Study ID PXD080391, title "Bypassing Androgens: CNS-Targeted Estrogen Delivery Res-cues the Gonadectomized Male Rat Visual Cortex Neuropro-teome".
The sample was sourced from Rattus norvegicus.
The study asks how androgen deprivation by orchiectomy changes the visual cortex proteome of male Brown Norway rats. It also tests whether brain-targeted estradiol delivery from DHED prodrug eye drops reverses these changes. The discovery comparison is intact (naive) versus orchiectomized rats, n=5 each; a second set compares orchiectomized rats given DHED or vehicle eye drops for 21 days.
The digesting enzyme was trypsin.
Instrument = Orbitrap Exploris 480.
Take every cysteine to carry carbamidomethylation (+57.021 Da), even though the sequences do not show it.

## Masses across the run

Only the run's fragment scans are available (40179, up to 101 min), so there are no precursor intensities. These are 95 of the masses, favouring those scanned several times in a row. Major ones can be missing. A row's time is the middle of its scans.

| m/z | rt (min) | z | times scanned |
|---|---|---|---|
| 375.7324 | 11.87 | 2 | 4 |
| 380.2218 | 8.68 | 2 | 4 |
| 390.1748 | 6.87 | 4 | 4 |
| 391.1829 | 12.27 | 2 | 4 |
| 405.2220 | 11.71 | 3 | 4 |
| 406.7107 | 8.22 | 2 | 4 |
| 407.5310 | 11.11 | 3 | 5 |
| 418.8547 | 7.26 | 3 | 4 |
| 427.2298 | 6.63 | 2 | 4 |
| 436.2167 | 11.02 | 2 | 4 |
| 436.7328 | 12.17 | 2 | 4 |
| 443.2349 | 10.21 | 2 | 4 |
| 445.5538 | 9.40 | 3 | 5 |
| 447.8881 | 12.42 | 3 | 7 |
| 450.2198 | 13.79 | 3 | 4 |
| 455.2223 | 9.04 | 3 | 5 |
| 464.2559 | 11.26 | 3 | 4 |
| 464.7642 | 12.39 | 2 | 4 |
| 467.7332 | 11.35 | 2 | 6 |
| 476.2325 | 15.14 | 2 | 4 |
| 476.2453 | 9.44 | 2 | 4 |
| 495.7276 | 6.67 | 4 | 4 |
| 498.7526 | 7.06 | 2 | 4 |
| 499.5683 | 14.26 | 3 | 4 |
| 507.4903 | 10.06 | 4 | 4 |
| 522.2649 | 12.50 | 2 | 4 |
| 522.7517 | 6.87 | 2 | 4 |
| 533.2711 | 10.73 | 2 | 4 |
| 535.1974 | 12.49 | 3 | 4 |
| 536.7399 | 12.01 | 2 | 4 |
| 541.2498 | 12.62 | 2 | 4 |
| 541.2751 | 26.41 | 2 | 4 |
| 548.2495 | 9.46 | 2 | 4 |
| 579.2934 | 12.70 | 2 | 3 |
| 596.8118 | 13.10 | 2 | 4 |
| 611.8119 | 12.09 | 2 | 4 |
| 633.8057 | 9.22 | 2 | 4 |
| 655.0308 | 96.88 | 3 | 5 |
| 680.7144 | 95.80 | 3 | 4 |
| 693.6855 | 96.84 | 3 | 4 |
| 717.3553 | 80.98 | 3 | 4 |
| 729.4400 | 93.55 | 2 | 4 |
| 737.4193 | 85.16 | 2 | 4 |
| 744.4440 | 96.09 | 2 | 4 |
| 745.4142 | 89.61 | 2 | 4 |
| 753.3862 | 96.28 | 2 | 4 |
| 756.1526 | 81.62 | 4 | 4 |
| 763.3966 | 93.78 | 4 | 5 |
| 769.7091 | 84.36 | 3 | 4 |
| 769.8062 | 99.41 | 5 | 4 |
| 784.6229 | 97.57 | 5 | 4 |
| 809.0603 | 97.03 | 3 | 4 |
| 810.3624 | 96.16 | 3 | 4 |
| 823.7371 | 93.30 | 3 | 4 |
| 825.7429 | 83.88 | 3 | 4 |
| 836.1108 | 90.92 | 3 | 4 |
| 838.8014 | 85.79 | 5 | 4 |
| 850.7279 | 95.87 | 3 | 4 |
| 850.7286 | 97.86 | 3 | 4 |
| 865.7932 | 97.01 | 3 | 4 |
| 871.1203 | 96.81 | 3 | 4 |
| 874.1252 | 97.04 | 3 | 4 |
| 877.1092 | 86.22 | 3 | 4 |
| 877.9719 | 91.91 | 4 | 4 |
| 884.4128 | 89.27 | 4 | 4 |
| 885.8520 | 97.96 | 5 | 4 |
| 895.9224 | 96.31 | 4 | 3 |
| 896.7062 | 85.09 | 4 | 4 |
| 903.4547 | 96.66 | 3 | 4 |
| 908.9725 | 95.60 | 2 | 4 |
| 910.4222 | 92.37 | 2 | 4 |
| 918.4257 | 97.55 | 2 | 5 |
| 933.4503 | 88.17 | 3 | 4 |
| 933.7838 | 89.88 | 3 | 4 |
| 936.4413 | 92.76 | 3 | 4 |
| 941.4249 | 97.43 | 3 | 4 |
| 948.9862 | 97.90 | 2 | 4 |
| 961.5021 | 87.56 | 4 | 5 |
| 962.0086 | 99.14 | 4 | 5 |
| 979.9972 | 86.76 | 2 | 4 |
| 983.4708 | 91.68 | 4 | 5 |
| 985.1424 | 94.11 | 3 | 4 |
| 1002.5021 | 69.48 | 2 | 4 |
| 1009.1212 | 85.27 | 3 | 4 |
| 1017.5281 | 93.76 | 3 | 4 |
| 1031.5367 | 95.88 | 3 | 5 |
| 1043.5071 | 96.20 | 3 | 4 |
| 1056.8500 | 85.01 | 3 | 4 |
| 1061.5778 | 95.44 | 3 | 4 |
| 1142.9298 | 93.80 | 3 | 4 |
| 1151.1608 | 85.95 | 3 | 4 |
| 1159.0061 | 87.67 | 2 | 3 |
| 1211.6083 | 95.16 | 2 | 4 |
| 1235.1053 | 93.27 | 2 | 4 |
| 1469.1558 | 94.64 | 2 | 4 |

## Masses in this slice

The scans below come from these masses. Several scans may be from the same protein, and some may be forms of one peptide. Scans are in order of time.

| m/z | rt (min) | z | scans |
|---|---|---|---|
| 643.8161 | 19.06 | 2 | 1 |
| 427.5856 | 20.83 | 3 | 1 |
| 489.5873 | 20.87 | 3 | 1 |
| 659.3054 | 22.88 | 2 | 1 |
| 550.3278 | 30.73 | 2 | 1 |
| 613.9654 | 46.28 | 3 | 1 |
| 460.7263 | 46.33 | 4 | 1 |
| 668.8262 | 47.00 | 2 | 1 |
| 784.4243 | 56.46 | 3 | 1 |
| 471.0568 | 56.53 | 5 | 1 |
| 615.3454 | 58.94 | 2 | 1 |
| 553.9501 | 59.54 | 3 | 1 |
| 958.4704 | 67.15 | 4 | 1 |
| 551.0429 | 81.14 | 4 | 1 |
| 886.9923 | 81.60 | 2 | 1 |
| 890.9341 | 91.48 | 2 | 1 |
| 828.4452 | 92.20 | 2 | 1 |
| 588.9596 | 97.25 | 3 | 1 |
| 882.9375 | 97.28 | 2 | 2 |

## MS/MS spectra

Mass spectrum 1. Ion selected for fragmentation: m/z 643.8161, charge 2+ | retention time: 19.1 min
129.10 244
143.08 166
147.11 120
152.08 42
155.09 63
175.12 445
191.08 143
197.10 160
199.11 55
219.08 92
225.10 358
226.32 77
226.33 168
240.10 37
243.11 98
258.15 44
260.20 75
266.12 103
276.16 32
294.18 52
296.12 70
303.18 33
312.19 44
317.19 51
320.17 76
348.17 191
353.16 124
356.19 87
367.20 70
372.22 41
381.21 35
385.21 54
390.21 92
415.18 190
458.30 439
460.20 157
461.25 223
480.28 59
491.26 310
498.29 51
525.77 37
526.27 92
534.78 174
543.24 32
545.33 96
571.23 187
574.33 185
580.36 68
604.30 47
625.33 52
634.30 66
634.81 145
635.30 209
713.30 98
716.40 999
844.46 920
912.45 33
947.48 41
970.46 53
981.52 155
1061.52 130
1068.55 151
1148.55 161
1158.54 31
Peak identities:
y1 +R 175.12
y2 +Q 303.18
y3 +S 390.21
y4 +A 461.25
y5 +I 574.33
y7 +AA 716.40
y8 +Q 844.46
y9 +H 981.52
y9^2 491.26
y10 +S 1068.55
y10^2 534.78
b2 +SM 219.08
b5 +SHQ 571.23
b7 +AA 713.30
y10-18^2 525.77
y10-17^2 526.27
a2 191.08
a5 543.24
precursor-18^2 634.81
precursor-17^2 635.30
internal AA 143.08
internal SH-28 197.10
internal SH 225.10
internal HQ 266.12
internal SHQ 353.16
Leading candidate: SMSHQAAIASQR (confidence 99%)
From: Similar to Vacuolar protein sorting 26 homolog (VPS26 protein homolog), isoform CRA_a (Vps26b, M0R4K2)

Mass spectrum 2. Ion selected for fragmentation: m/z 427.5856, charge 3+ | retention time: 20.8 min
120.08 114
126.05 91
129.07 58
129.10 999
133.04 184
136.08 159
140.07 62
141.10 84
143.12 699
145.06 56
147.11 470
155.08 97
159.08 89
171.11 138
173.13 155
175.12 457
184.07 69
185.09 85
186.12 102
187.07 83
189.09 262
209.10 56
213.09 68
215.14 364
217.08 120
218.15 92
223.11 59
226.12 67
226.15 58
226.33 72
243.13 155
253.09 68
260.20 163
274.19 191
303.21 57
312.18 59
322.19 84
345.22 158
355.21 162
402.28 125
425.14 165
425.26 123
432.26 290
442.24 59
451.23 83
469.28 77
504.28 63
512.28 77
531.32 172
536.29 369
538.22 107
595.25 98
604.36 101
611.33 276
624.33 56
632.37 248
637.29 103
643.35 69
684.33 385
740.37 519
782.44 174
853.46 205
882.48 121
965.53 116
Peak identities:
y1 +K 147.11
y2 +R 303.21
y3 +V 402.28
y4 +E 531.32
y5 +T 632.37
b2 +GP 155.08
b5 +RPQ 536.29
y1-18 129.10
Leading candidate: GPRPQLTEVRK (confidence 90%)
From: Tetratricopeptide repeat protein 7B (Ttc7b, A0A8I6A7F1)

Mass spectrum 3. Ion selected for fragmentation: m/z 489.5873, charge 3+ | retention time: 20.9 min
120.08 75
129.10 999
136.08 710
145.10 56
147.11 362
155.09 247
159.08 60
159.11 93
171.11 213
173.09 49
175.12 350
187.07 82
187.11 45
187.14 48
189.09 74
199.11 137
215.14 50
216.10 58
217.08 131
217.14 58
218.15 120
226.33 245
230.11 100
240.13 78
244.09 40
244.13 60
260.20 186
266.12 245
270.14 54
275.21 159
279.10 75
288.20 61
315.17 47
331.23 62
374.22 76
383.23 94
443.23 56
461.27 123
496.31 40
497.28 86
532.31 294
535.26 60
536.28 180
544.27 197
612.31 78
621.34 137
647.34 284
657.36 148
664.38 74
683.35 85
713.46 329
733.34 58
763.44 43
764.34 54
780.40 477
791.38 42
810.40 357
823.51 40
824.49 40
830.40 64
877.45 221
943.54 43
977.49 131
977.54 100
Peak identities:
y1 +K 147.11
y2 +K 275.21
y4 +GE 461.27
y5 +A 532.31
y6 +D 647.34
y7 +Y 810.40
b2 +KD 244.13
b3 +A 315.17
b4 +Q 443.23
b5 +T 544.27
b6 +L 657.36
y1-18 129.10
internal DAG 244.09
imm(Y) 136.08
Leading candidate: KDAQTLYDAGEKK (confidence 99%)
From: Annexin A3 (Anxa3, P14669)

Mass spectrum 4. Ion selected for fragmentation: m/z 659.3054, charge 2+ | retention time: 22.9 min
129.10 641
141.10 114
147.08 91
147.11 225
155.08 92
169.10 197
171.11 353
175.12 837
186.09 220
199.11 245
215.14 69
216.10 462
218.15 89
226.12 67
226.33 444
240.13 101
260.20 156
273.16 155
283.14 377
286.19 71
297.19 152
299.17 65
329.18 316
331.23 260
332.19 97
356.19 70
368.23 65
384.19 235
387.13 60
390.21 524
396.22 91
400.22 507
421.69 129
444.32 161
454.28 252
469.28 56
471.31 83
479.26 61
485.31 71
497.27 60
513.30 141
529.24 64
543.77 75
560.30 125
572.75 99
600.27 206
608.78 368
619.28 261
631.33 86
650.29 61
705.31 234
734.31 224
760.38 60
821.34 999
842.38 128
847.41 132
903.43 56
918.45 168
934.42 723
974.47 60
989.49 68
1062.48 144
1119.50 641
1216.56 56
Peak identities:
y1 +Q 147.08
y3 +SR 390.21
y5 +NN[Deamidated] 619.28
y6 +D 734.31
y7 +S 821.34
y8 +L 934.42
y9 +Q 1062.48
y10 +G 1119.50
y11 +P 1216.56
y11^2 608.78
b2 +TP 199.11
b4 +GQ 384.19
b5 +L 497.27
y11-17^2 600.27
b5-18 479.26
a2 171.11
a4 356.19
a5 469.28
internal PGQ 283.14
internal GQL 299.17
internal QLS 329.18
internal PGQL 396.22
Leading candidate: TPGQLSDNN[Deamidated]SRQ (confidence 90%) / TPGQLSDN[Deamidated]NSRQ (confidence 5%)
From: Similar to Vacuolar protein sorting 26 homolog (VPS26 protein homolog), isoform CRA_a (Vps26b, M0R4K2)

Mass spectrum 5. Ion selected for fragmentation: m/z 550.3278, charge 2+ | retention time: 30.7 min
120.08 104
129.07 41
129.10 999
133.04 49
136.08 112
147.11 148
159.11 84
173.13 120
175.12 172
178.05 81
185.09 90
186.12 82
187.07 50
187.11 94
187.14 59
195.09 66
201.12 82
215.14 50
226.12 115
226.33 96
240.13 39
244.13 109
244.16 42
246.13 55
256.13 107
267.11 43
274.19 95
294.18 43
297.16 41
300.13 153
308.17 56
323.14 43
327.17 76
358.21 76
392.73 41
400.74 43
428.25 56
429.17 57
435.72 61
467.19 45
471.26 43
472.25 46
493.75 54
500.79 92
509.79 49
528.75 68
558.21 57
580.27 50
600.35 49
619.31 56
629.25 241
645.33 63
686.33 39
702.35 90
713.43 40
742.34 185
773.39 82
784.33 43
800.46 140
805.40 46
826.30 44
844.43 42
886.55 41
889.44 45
Peak identities:
y1 +K 147.11
y3 +PN 358.21
y4 +N 472.25
y5 +K 600.35
y6 +L 713.43
y7 +S 800.46
y7^2 400.74
y9^2 +SL 500.79
b2 +VS 187.11
y1-18 129.10
y2-17 244.13
a2 159.11
Leading candidate: VSLSLKNPNK (confidence 99%)
From: Similar to Vacuolar protein sorting 26 homolog (VPS26 protein homolog), isoform CRA_a (Vps26b, M0R4K2)

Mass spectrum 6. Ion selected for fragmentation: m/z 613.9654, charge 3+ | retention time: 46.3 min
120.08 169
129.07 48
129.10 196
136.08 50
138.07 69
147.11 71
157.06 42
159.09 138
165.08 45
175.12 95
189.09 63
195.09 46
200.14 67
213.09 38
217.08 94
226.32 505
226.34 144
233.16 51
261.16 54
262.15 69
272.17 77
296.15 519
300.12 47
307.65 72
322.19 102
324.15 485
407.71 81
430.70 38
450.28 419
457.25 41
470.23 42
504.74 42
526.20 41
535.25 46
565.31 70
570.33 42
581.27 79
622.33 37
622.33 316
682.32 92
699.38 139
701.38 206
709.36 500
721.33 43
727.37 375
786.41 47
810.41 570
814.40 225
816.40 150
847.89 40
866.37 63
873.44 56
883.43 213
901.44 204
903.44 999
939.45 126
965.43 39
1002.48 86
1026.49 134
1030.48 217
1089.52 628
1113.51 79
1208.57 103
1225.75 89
Peak identities:
y1 +K 147.11
y3 +FR 450.28
y4 +D 565.31
y5 +G 622.33
y6 +S 709.36
y7 +T 810.41
y8 +E 939.45
y8^2 470.23
y9 +S 1026.49
y10 +S 1113.51
b5^2 307.65
b6 +I 727.37
b7 +S 814.40
b7^2 407.71
b8 +S 901.44
b9 +E 1030.48
y1-18 129.10
y9-18^2 504.74
b8-18 883.43
a2 200.14
a6 699.38
a7 786.41
a9 1002.48
imm(F) 120.08
Leading candidate: NLRDDISSETSGDFRK (confidence 99%)
From: Annexin A3 (Anxa3, P14669)
Likely co-fragmented peptide: HWSDMLANPR (2+, m/z 613.79): y1 175.12, y2 272.17, b2 324.15, y4 457.25, b4 526.20, y5 570.33, y6 701.38, y7 816.40, y8 903.44, y9 1089.52

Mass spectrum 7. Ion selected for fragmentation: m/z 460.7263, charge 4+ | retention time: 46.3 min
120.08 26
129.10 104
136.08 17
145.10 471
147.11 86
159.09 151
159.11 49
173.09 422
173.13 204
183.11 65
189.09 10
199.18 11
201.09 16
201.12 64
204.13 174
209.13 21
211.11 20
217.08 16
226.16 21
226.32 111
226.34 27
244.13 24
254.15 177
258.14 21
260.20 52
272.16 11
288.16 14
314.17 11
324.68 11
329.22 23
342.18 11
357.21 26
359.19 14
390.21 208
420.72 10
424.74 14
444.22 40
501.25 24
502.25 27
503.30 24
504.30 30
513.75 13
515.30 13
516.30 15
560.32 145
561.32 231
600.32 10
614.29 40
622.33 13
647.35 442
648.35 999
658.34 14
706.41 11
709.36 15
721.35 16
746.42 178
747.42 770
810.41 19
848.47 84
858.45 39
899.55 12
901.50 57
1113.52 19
The same neutral mass as scan 6, in a different charge state and at about the same time. The peaks in common include that scan's y1, y5, y6, y7 and y10.
Peak identities:
y1 +K 147.11
y5 622.33
y6 +S 709.36
y7 +T 810.41
y9^2 +SE 513.75
y10 +S 1113.52
b5 614.29
y1-18 129.10
b2-17 211.11
imm(F) 120.08
Leading candidate: NLRDDISSETSGDFRK (confidence 90%)
From: Annexin A3 (Anxa3, P14669)
Likely co-fragmented peptide: ATVSGLWGK (2+, m/z 459.76): b2 173.09, y2 204.13, b3 272.16, b4 359.19, y3 390.21, y4 503.30, y5 560.32, y6 647.35, y7 746.42

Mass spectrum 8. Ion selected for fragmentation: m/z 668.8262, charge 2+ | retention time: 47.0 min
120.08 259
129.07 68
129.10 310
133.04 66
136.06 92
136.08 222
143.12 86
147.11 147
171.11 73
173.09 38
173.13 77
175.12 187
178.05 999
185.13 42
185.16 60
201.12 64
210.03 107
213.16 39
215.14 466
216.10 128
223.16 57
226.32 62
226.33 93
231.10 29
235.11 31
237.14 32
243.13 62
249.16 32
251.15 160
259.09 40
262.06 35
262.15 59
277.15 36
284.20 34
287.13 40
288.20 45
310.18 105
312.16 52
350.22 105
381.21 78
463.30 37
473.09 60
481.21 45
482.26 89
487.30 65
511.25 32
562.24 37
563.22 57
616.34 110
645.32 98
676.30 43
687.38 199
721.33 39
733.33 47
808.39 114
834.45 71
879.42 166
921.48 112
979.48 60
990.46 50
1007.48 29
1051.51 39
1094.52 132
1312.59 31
Peak identities:
y1 +K 147.11
y2 +Y 310.18
y3 +A 381.21
y4 +T 482.26
y5 +Y 645.32
y6 +Y 808.39
y7 +A 879.42
y8 +Q 1007.48
y9 +S 1094.52
b2 +EI 243.13
y1-18 129.10
y8-17 990.46
b3-18 312.16
b5-18 511.25
a2 215.14
internal SQA 287.13
imm(Y) 136.08
Leading candidate: EISQAYYTAYK (confidence 99%)
From: Annexin A3 (Anxa3, P14669)

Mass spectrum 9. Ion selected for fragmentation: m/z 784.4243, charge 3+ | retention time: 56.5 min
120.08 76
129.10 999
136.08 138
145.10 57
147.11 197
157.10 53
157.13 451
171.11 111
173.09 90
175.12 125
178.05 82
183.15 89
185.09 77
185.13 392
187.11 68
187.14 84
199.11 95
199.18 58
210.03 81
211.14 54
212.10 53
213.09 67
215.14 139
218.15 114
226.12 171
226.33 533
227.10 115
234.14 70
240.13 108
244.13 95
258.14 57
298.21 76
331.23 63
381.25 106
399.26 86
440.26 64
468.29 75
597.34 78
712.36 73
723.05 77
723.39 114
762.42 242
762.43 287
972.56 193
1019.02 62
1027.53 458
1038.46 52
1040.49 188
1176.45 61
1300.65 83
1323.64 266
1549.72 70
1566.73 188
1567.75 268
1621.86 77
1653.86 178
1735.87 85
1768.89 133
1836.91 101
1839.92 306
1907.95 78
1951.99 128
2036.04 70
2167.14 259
Peak identities:
y1 +K 147.11
y2 +A 218.15
y3 +L 331.23
y4 +H 468.29
y5 +E 597.34
y6 +D 712.36
y15 1653.86
y16 +D 1768.89
y17 +A 1839.92
y19^2 +TL 1027.53
y20 +L 2167.14
y20^3 723.05
b2 +AL 185.13
b3 +L 298.21
b4 +T 399.26
y1-18 129.10
y19-18 2036.04
y19-17^2 1019.02
b4-18 381.25
a2 157.13
y20^3 13C 723.39
Leading candidate: ALLTLADGGRDESLKVDEHLAK (confidence 99%)
From: Annexin A3 (Anxa3, P14669)

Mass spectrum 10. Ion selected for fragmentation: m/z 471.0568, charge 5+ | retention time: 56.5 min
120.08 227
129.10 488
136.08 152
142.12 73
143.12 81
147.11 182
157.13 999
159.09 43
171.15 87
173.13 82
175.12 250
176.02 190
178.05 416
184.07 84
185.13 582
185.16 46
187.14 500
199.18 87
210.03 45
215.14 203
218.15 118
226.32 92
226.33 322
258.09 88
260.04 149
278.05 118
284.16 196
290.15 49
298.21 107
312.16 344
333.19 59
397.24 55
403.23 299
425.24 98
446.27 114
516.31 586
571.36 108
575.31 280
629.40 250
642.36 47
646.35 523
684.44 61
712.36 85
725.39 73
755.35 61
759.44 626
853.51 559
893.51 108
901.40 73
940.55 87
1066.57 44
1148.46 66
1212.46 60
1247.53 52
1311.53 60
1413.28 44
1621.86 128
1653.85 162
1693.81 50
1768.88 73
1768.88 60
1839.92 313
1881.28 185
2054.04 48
Same neutral mass as scan 9, at another charge and at about the same time. Shared peaks include scan 9's b2, b3, y1, y2, y6, y15, y16 and y17.
Peak identities:
y1 +K 147.11
y2 +A 218.15
y6 712.36
y15 1653.85
y16 +D 1768.88
y17 +A 1839.92
y19 +TL 2054.04
b2 +AL 185.13
b3 +L 298.21
y1-18 129.10
a2 157.13
Leading candidate: ALLTLADGGRDESLKVDEHLAK (confidence 90%)
From: Annexin A3 (Anxa3, P14669)

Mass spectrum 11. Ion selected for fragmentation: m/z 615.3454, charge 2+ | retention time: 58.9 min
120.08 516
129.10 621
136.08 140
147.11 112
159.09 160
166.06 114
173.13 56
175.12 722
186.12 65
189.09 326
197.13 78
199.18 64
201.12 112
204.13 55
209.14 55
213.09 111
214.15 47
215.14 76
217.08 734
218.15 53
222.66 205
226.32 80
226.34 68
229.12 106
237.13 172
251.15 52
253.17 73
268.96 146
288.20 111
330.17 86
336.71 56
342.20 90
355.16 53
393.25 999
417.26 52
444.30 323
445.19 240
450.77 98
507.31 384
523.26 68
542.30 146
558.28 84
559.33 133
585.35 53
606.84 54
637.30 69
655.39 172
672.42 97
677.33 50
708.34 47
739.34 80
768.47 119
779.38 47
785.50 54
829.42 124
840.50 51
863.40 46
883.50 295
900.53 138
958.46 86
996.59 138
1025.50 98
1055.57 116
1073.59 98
Peak identities:
y1 +R 175.12
y3 +IR 444.30
y4 +D 559.33
y5 +L 672.42
y5^2 336.71
y6 +L 785.50
y6^2 393.25
y7 +D 900.53
y7^2 450.77
y8^2 +I 507.31
b2 +SE 217.08
b3 +I 330.17
b4 +D 445.19
b5 +L 558.28
b9 1055.57
y4-17 542.30
y5-17 655.39
y6-17 768.47
y7-17 883.50
y8-17 996.59
a2 189.09
internal ID-28 201.12
internal ID 229.12
internal IDL 342.20
Leading candidate: SEIDLLDIRR (confidence 99%)
From: Annexin A3 (Anxa3, P14669)
Likely co-fragmented peptide: LRFPAEDEFPDLSSHNNHMAK (4+, m/z 614.54): y1 147.11, y2 218.15, b3 417.26, b5 585.35, b7 829.42, b8 958.46

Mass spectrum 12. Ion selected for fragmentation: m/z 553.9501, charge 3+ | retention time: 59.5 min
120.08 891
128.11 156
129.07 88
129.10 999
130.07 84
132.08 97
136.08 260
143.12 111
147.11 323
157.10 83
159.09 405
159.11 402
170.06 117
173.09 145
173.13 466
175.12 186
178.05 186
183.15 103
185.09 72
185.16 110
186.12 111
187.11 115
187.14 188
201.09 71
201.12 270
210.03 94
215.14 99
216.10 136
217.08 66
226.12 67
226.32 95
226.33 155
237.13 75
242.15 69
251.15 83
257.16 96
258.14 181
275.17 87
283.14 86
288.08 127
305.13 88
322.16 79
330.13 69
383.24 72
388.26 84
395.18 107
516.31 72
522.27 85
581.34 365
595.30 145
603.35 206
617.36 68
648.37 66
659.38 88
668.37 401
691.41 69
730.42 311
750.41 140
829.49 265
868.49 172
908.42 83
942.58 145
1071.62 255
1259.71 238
Peak identities:
y1 +K 147.11
y3 +HV 383.24
y5 +PT 581.34
y6 +S 668.37
y8 +SI 868.49
y1-18 129.10
a2 322.16
imm(Y) 136.08
imm(W) 159.09
Leading candidate: WYEEALSISPTHVK (confidence 90%)
From: Tetratricopeptide repeat protein 7B (Ttc7b, A0A8I6A7F1)
Likely co-fragmented peptide: VTDDGVELVAENLRK (3+, m/z 553.30): b2 201.12, y5 659.38, y6 730.42, y7 829.49, y8 942.58, y9 1071.62

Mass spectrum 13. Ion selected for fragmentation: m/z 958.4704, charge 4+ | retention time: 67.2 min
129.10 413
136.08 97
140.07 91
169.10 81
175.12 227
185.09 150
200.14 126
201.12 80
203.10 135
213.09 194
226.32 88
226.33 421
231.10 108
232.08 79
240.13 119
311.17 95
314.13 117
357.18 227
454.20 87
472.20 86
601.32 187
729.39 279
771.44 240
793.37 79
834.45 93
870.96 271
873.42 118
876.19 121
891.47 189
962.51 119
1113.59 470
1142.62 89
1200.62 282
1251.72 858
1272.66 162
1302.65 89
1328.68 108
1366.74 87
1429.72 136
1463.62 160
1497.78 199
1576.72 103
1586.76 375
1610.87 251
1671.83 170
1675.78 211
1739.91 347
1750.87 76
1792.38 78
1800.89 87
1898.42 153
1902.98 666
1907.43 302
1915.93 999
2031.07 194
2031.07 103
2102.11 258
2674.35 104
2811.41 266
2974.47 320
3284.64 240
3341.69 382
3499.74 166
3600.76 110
Peak identities:
y1 +R 175.12
y7 771.44
y12 1251.72
y13 +D 1366.74
y14 +M 1497.78
y15 +I 1610.87
y16 +E 1739.91
y17 +Y 1902.98
y18 +K 2031.07
y19 +A 2102.11
y24 2674.35
y25 +H 2811.41
y26 +Y 2974.47
y29 +PNV 3284.64
y32 +GTG 3499.74
y33 +T 3600.76
y33^2 1800.89
b2 +ET 231.10
y24-18^2 1328.68
y33-17^2 1792.38
b2-18 213.09
b3-18 314.13
b5-18 472.20
a2 203.10
precursor^2 1915.93
internal AP 169.10
internal AK 200.14
internal SI 201.12
internal PNV 311.17
imm(Y) 136.08
Leading candidate: ETTGTGPNVYHENDTIAKYEIMDGAPVRGESIPIR (confidence 99%)
From: Similar to Vacuolar protein sorting 26 homolog (VPS26 protein homolog), isoform CRA_a (Vps26b, M0R4K2)

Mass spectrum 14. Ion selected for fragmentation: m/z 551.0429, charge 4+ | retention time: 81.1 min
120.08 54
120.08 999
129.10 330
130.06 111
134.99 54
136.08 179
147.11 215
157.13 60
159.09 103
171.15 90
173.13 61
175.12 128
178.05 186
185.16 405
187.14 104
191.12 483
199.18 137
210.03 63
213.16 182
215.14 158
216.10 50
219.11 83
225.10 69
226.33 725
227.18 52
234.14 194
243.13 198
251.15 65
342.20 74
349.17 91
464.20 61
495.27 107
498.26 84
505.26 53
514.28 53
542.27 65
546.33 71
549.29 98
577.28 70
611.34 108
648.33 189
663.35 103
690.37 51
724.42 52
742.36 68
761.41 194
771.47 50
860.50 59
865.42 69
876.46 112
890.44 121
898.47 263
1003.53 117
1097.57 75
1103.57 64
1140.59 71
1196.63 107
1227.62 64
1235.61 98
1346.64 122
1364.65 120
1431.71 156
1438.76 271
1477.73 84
Peak identities:
y1 +K 147.11
y5 546.33
y7 +WK 860.50
y10 +MED 1235.61
y11 +E 1364.65
y12 +I 1477.73
b5 498.26
b6 +L 611.34
b7 +L 724.42
y1-18 129.10
y11-18 1346.64
imm(W) 159.09
Leading candidate: IGPTELLIEMEDWKGDKVK (confidence 90%)
From: Fibrinogen beta chain (Fgb, P14480)
Likely co-fragmented peptide: LVLEVAQHLGESTVR (3+, m/z 550.98): y1 175.12, b2 213.16, y6 648.33, y7 761.41, y8 898.47, y10 1097.57, y11 1196.63, y13 1438.76

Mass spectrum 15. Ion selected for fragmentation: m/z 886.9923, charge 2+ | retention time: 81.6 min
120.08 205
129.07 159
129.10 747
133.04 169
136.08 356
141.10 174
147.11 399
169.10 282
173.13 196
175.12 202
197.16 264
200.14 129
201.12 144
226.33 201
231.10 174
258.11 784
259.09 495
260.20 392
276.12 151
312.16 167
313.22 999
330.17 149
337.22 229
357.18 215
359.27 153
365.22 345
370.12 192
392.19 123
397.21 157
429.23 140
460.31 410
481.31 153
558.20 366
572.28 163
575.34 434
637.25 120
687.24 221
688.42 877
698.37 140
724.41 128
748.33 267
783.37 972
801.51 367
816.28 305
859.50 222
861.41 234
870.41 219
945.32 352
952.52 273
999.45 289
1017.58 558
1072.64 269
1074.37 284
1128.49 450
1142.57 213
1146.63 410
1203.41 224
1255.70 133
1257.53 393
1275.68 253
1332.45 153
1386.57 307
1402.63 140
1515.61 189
Peak identities:
y1 +R 175.12
y9 1072.64
b12 1255.70
a3 200.14
Leading candidate: GIGTDEKTLINILTER (confidence 60%)
From: Annexin A3 (Anxa3, P14669), if the peptide is right
Likely co-fragmented peptide: KAIPAGCGDEEEEEEESILDTVLK (3+, m/z 887.75): y1 147.11, y2 260.20, b3 313.22, y3 359.27, y4 460.31, b5 481.31, y5 575.34, y6 688.42, b7 698.37, y7 801.51, b9 870.41, b10 999.45, y9 1017.58, b11 1128.49, y10 1146.63

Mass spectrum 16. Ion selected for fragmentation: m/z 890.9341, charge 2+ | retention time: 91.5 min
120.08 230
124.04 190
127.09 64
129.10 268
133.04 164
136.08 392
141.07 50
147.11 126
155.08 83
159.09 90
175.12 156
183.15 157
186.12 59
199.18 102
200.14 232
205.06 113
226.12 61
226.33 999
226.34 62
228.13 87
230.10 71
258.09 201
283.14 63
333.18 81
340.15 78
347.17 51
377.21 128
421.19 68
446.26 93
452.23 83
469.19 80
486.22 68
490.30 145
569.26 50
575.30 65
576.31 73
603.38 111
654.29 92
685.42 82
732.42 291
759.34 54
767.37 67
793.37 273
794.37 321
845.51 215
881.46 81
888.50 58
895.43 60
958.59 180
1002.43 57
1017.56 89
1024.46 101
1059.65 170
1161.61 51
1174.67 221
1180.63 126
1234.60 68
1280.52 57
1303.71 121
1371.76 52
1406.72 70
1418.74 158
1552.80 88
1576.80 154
Peak identities:
y1 +R 175.12
y3 +TT 377.21
y4 +L 490.30
y5 +I 603.38
y6 +E 732.42
y7 +I 845.51
y8 +L 958.59
y9 +T 1059.65
y10 +D 1174.67
y11 +E 1303.71
y12 +D 1418.74
y14 +GT 1576.80
b2 +GM[Oxidation] 205.06
b2-64 141.07
Leading candidate: GM[Oxidation]GTDEDTLIEILTTR (confidence 99%)
From: Annexin A3 (Anxa3, P14669)

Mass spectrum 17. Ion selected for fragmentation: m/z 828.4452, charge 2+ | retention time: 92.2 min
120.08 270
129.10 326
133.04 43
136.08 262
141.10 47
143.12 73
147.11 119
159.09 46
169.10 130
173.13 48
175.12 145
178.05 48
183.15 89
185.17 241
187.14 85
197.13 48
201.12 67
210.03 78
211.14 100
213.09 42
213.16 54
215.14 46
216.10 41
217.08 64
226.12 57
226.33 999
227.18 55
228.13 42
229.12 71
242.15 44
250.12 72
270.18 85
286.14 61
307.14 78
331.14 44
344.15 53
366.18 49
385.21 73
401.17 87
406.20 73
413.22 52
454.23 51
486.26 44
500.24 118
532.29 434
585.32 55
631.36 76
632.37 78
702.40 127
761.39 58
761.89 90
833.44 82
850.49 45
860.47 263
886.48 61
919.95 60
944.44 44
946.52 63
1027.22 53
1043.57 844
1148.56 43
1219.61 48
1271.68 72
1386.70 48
Peak identities:
y1 +R 175.12
y4 +PPY 532.29
y5 +V 631.36
y6 +A 702.40
y7 +M 833.44
y8 +L 946.52
y9 +P 1043.57
y11 +DL 1271.68
y12 +D 1386.70
b3 +VGL 270.18
b4 +D 385.21
b5 +D 500.24
a2 129.10
internal GLD 286.14
internal LDD 344.15
internal GLDD 401.17
internal PLMA 413.22
imm(Y) 136.08
Leading candidate: VGLDDLPLMAVPPYR (confidence 99%)
From: Tetratricopeptide repeat protein 7B (Ttc7b, A0A8I6A7F1)

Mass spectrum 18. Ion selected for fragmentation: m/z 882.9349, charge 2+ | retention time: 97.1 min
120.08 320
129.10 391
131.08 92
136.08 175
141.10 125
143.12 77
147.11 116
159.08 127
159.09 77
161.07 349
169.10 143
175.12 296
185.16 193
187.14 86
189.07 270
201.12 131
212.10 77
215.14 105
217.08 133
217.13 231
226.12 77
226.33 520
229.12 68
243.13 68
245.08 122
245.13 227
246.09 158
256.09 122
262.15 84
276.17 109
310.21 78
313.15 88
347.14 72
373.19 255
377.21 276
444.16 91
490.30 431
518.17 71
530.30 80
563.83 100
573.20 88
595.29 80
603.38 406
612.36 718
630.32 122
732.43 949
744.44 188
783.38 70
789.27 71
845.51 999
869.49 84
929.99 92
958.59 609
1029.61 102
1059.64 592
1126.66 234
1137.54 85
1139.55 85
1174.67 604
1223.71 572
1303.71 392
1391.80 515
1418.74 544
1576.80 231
Compared with scan 16, this peptide measures about 16.00 Da lighter. The peaks in common include scan 16's y6, y7, y8, y9, y10, y11, y12 and y14. Moved by the same mass: that scan's b2 to 189.07.
Peak identities:
y1 +R 175.12
y2 +T 276.17
y3 +T 377.21
y4 +L 490.30
y5 +I 603.38
y6 +E 732.43
y7 +I 845.51
y8 +L 958.59
y9 +T 1059.64
y10 +D 1174.67
y11 +E 1303.71
y12 +D 1418.74
y14 +GT 1576.80
b2 +GM 189.07
b3 +G 246.09
b4 +T 347.14
b5-18 444.16
b6-18 573.20
b8-18 789.27
a2 161.07
internal TL-28 187.14
internal TL 215.14
internal TD 217.08
internal IE 243.13
internal DE 245.08
Leading candidate: GMGTDEDTLIEILTTR (confidence 99%)
From: Annexin A3 (Anxa3, P14669)
Likely co-fragmented peptide: ASNPFLPSGAPATGPSVTNPFQPAPPATLTLNQLR (4+, m/z 883.21): b2 159.08, y4 530.30, b6 630.32, y6 744.44, y9 1029.61, y10 1126.66, y11 1223.71, y13 1391.80

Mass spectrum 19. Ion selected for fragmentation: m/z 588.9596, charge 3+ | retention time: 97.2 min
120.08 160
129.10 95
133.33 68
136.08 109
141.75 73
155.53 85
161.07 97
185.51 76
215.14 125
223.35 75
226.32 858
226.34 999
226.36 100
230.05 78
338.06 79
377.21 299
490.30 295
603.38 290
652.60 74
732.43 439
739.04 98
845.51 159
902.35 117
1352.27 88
Same neutral mass as scan 18, in a different charge state and at about the same time. Shared peaks include that scan's y3, y4, y5, y6 and y7.
Peak identities:
y3 +TTR 377.21
y4 +L 490.30
y5 +I 603.38
y6 +E 732.43
y7 +I 845.51
b9-18 902.35
a2 161.07
Leading candidate: GMGTDEDTLIEILTTR (confidence 90%)
From: Annexin A3 (Anxa3, P14669)

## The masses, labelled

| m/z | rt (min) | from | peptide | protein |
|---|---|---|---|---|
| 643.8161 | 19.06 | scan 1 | SMSHQAAIASQR | Vps26b |
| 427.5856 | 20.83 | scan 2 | GPRPQLTEVRK | Ttc7b |
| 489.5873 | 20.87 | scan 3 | KDAQTLYDAGEKK | Anxa3 |
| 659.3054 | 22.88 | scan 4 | TPGQLSDNN[Deamidated]SRQ (site uncertain) | Vps26b |
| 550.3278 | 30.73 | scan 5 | VSLSLKNPNK | Vps26b |
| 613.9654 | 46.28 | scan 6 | NLRDDISSETSGDFRK | Anxa3 |
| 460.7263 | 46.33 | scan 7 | NLRDDISSETSGDFRK | Anxa3 |
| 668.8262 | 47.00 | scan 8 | EISQAYYTAYK | Anxa3 |
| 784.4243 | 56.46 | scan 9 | ALLTLADGGRDESLKVDEHLAK | Anxa3 |
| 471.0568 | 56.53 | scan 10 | ALLTLADGGRDESLKVDEHLAK | Anxa3 |
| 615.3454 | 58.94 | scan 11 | SEIDLLDIRR | Anxa3 |
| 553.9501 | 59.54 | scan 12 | WYEEALSISPTHVK | Ttc7b |
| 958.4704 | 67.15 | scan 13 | ETTGTGPNVYHENDTIAKYEIMDGAPVRGESIPIR | Vps26b |
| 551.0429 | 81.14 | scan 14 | IGPTELLIEMEDWKGDKVK | Fgb |
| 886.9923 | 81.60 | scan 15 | GIGTDEKTLINILTER (uncertain) | Anxa3, if the peptide is right |
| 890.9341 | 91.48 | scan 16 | GM[Oxidation]GTDEDTLIEILTTR | Anxa3 |
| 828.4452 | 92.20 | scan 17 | VGLDDLPLMAVPPYR | Ttc7b |
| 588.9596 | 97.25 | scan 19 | GMGTDEDTLIEILTTR | Anxa3 |
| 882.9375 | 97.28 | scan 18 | GMGTDEDTLIEILTTR | Anxa3 |

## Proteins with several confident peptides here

- Scans 1, 4, 5 and 13: 4 peptides of Similar to Vacuolar protein sorting 26 homolog (VPS26 protein homolog), isoform CRA_a (Vps26b, M0R4K2). These scans cover residues 50-59, 213-247, 302-313 and 325-336 of its 336 residues.
- Scans 2, 12 and 17: 3 peptides of Tetratricopeptide repeat protein 7B (Ttc7b, A0A8I6A7F1). These scans cover residues 70-80, 123-137 and 823-836 of its 914 residues.
- Scans 3, 6, 7, 8, 9, 10, 11, 16, 18 and 19: 6 peptides of Annexin A3 (Anxa3, P14669). These scans cover residues 106-121, 128-138, 140-190 and 281-290 of its 324 residues. Scan 15 may belong here too.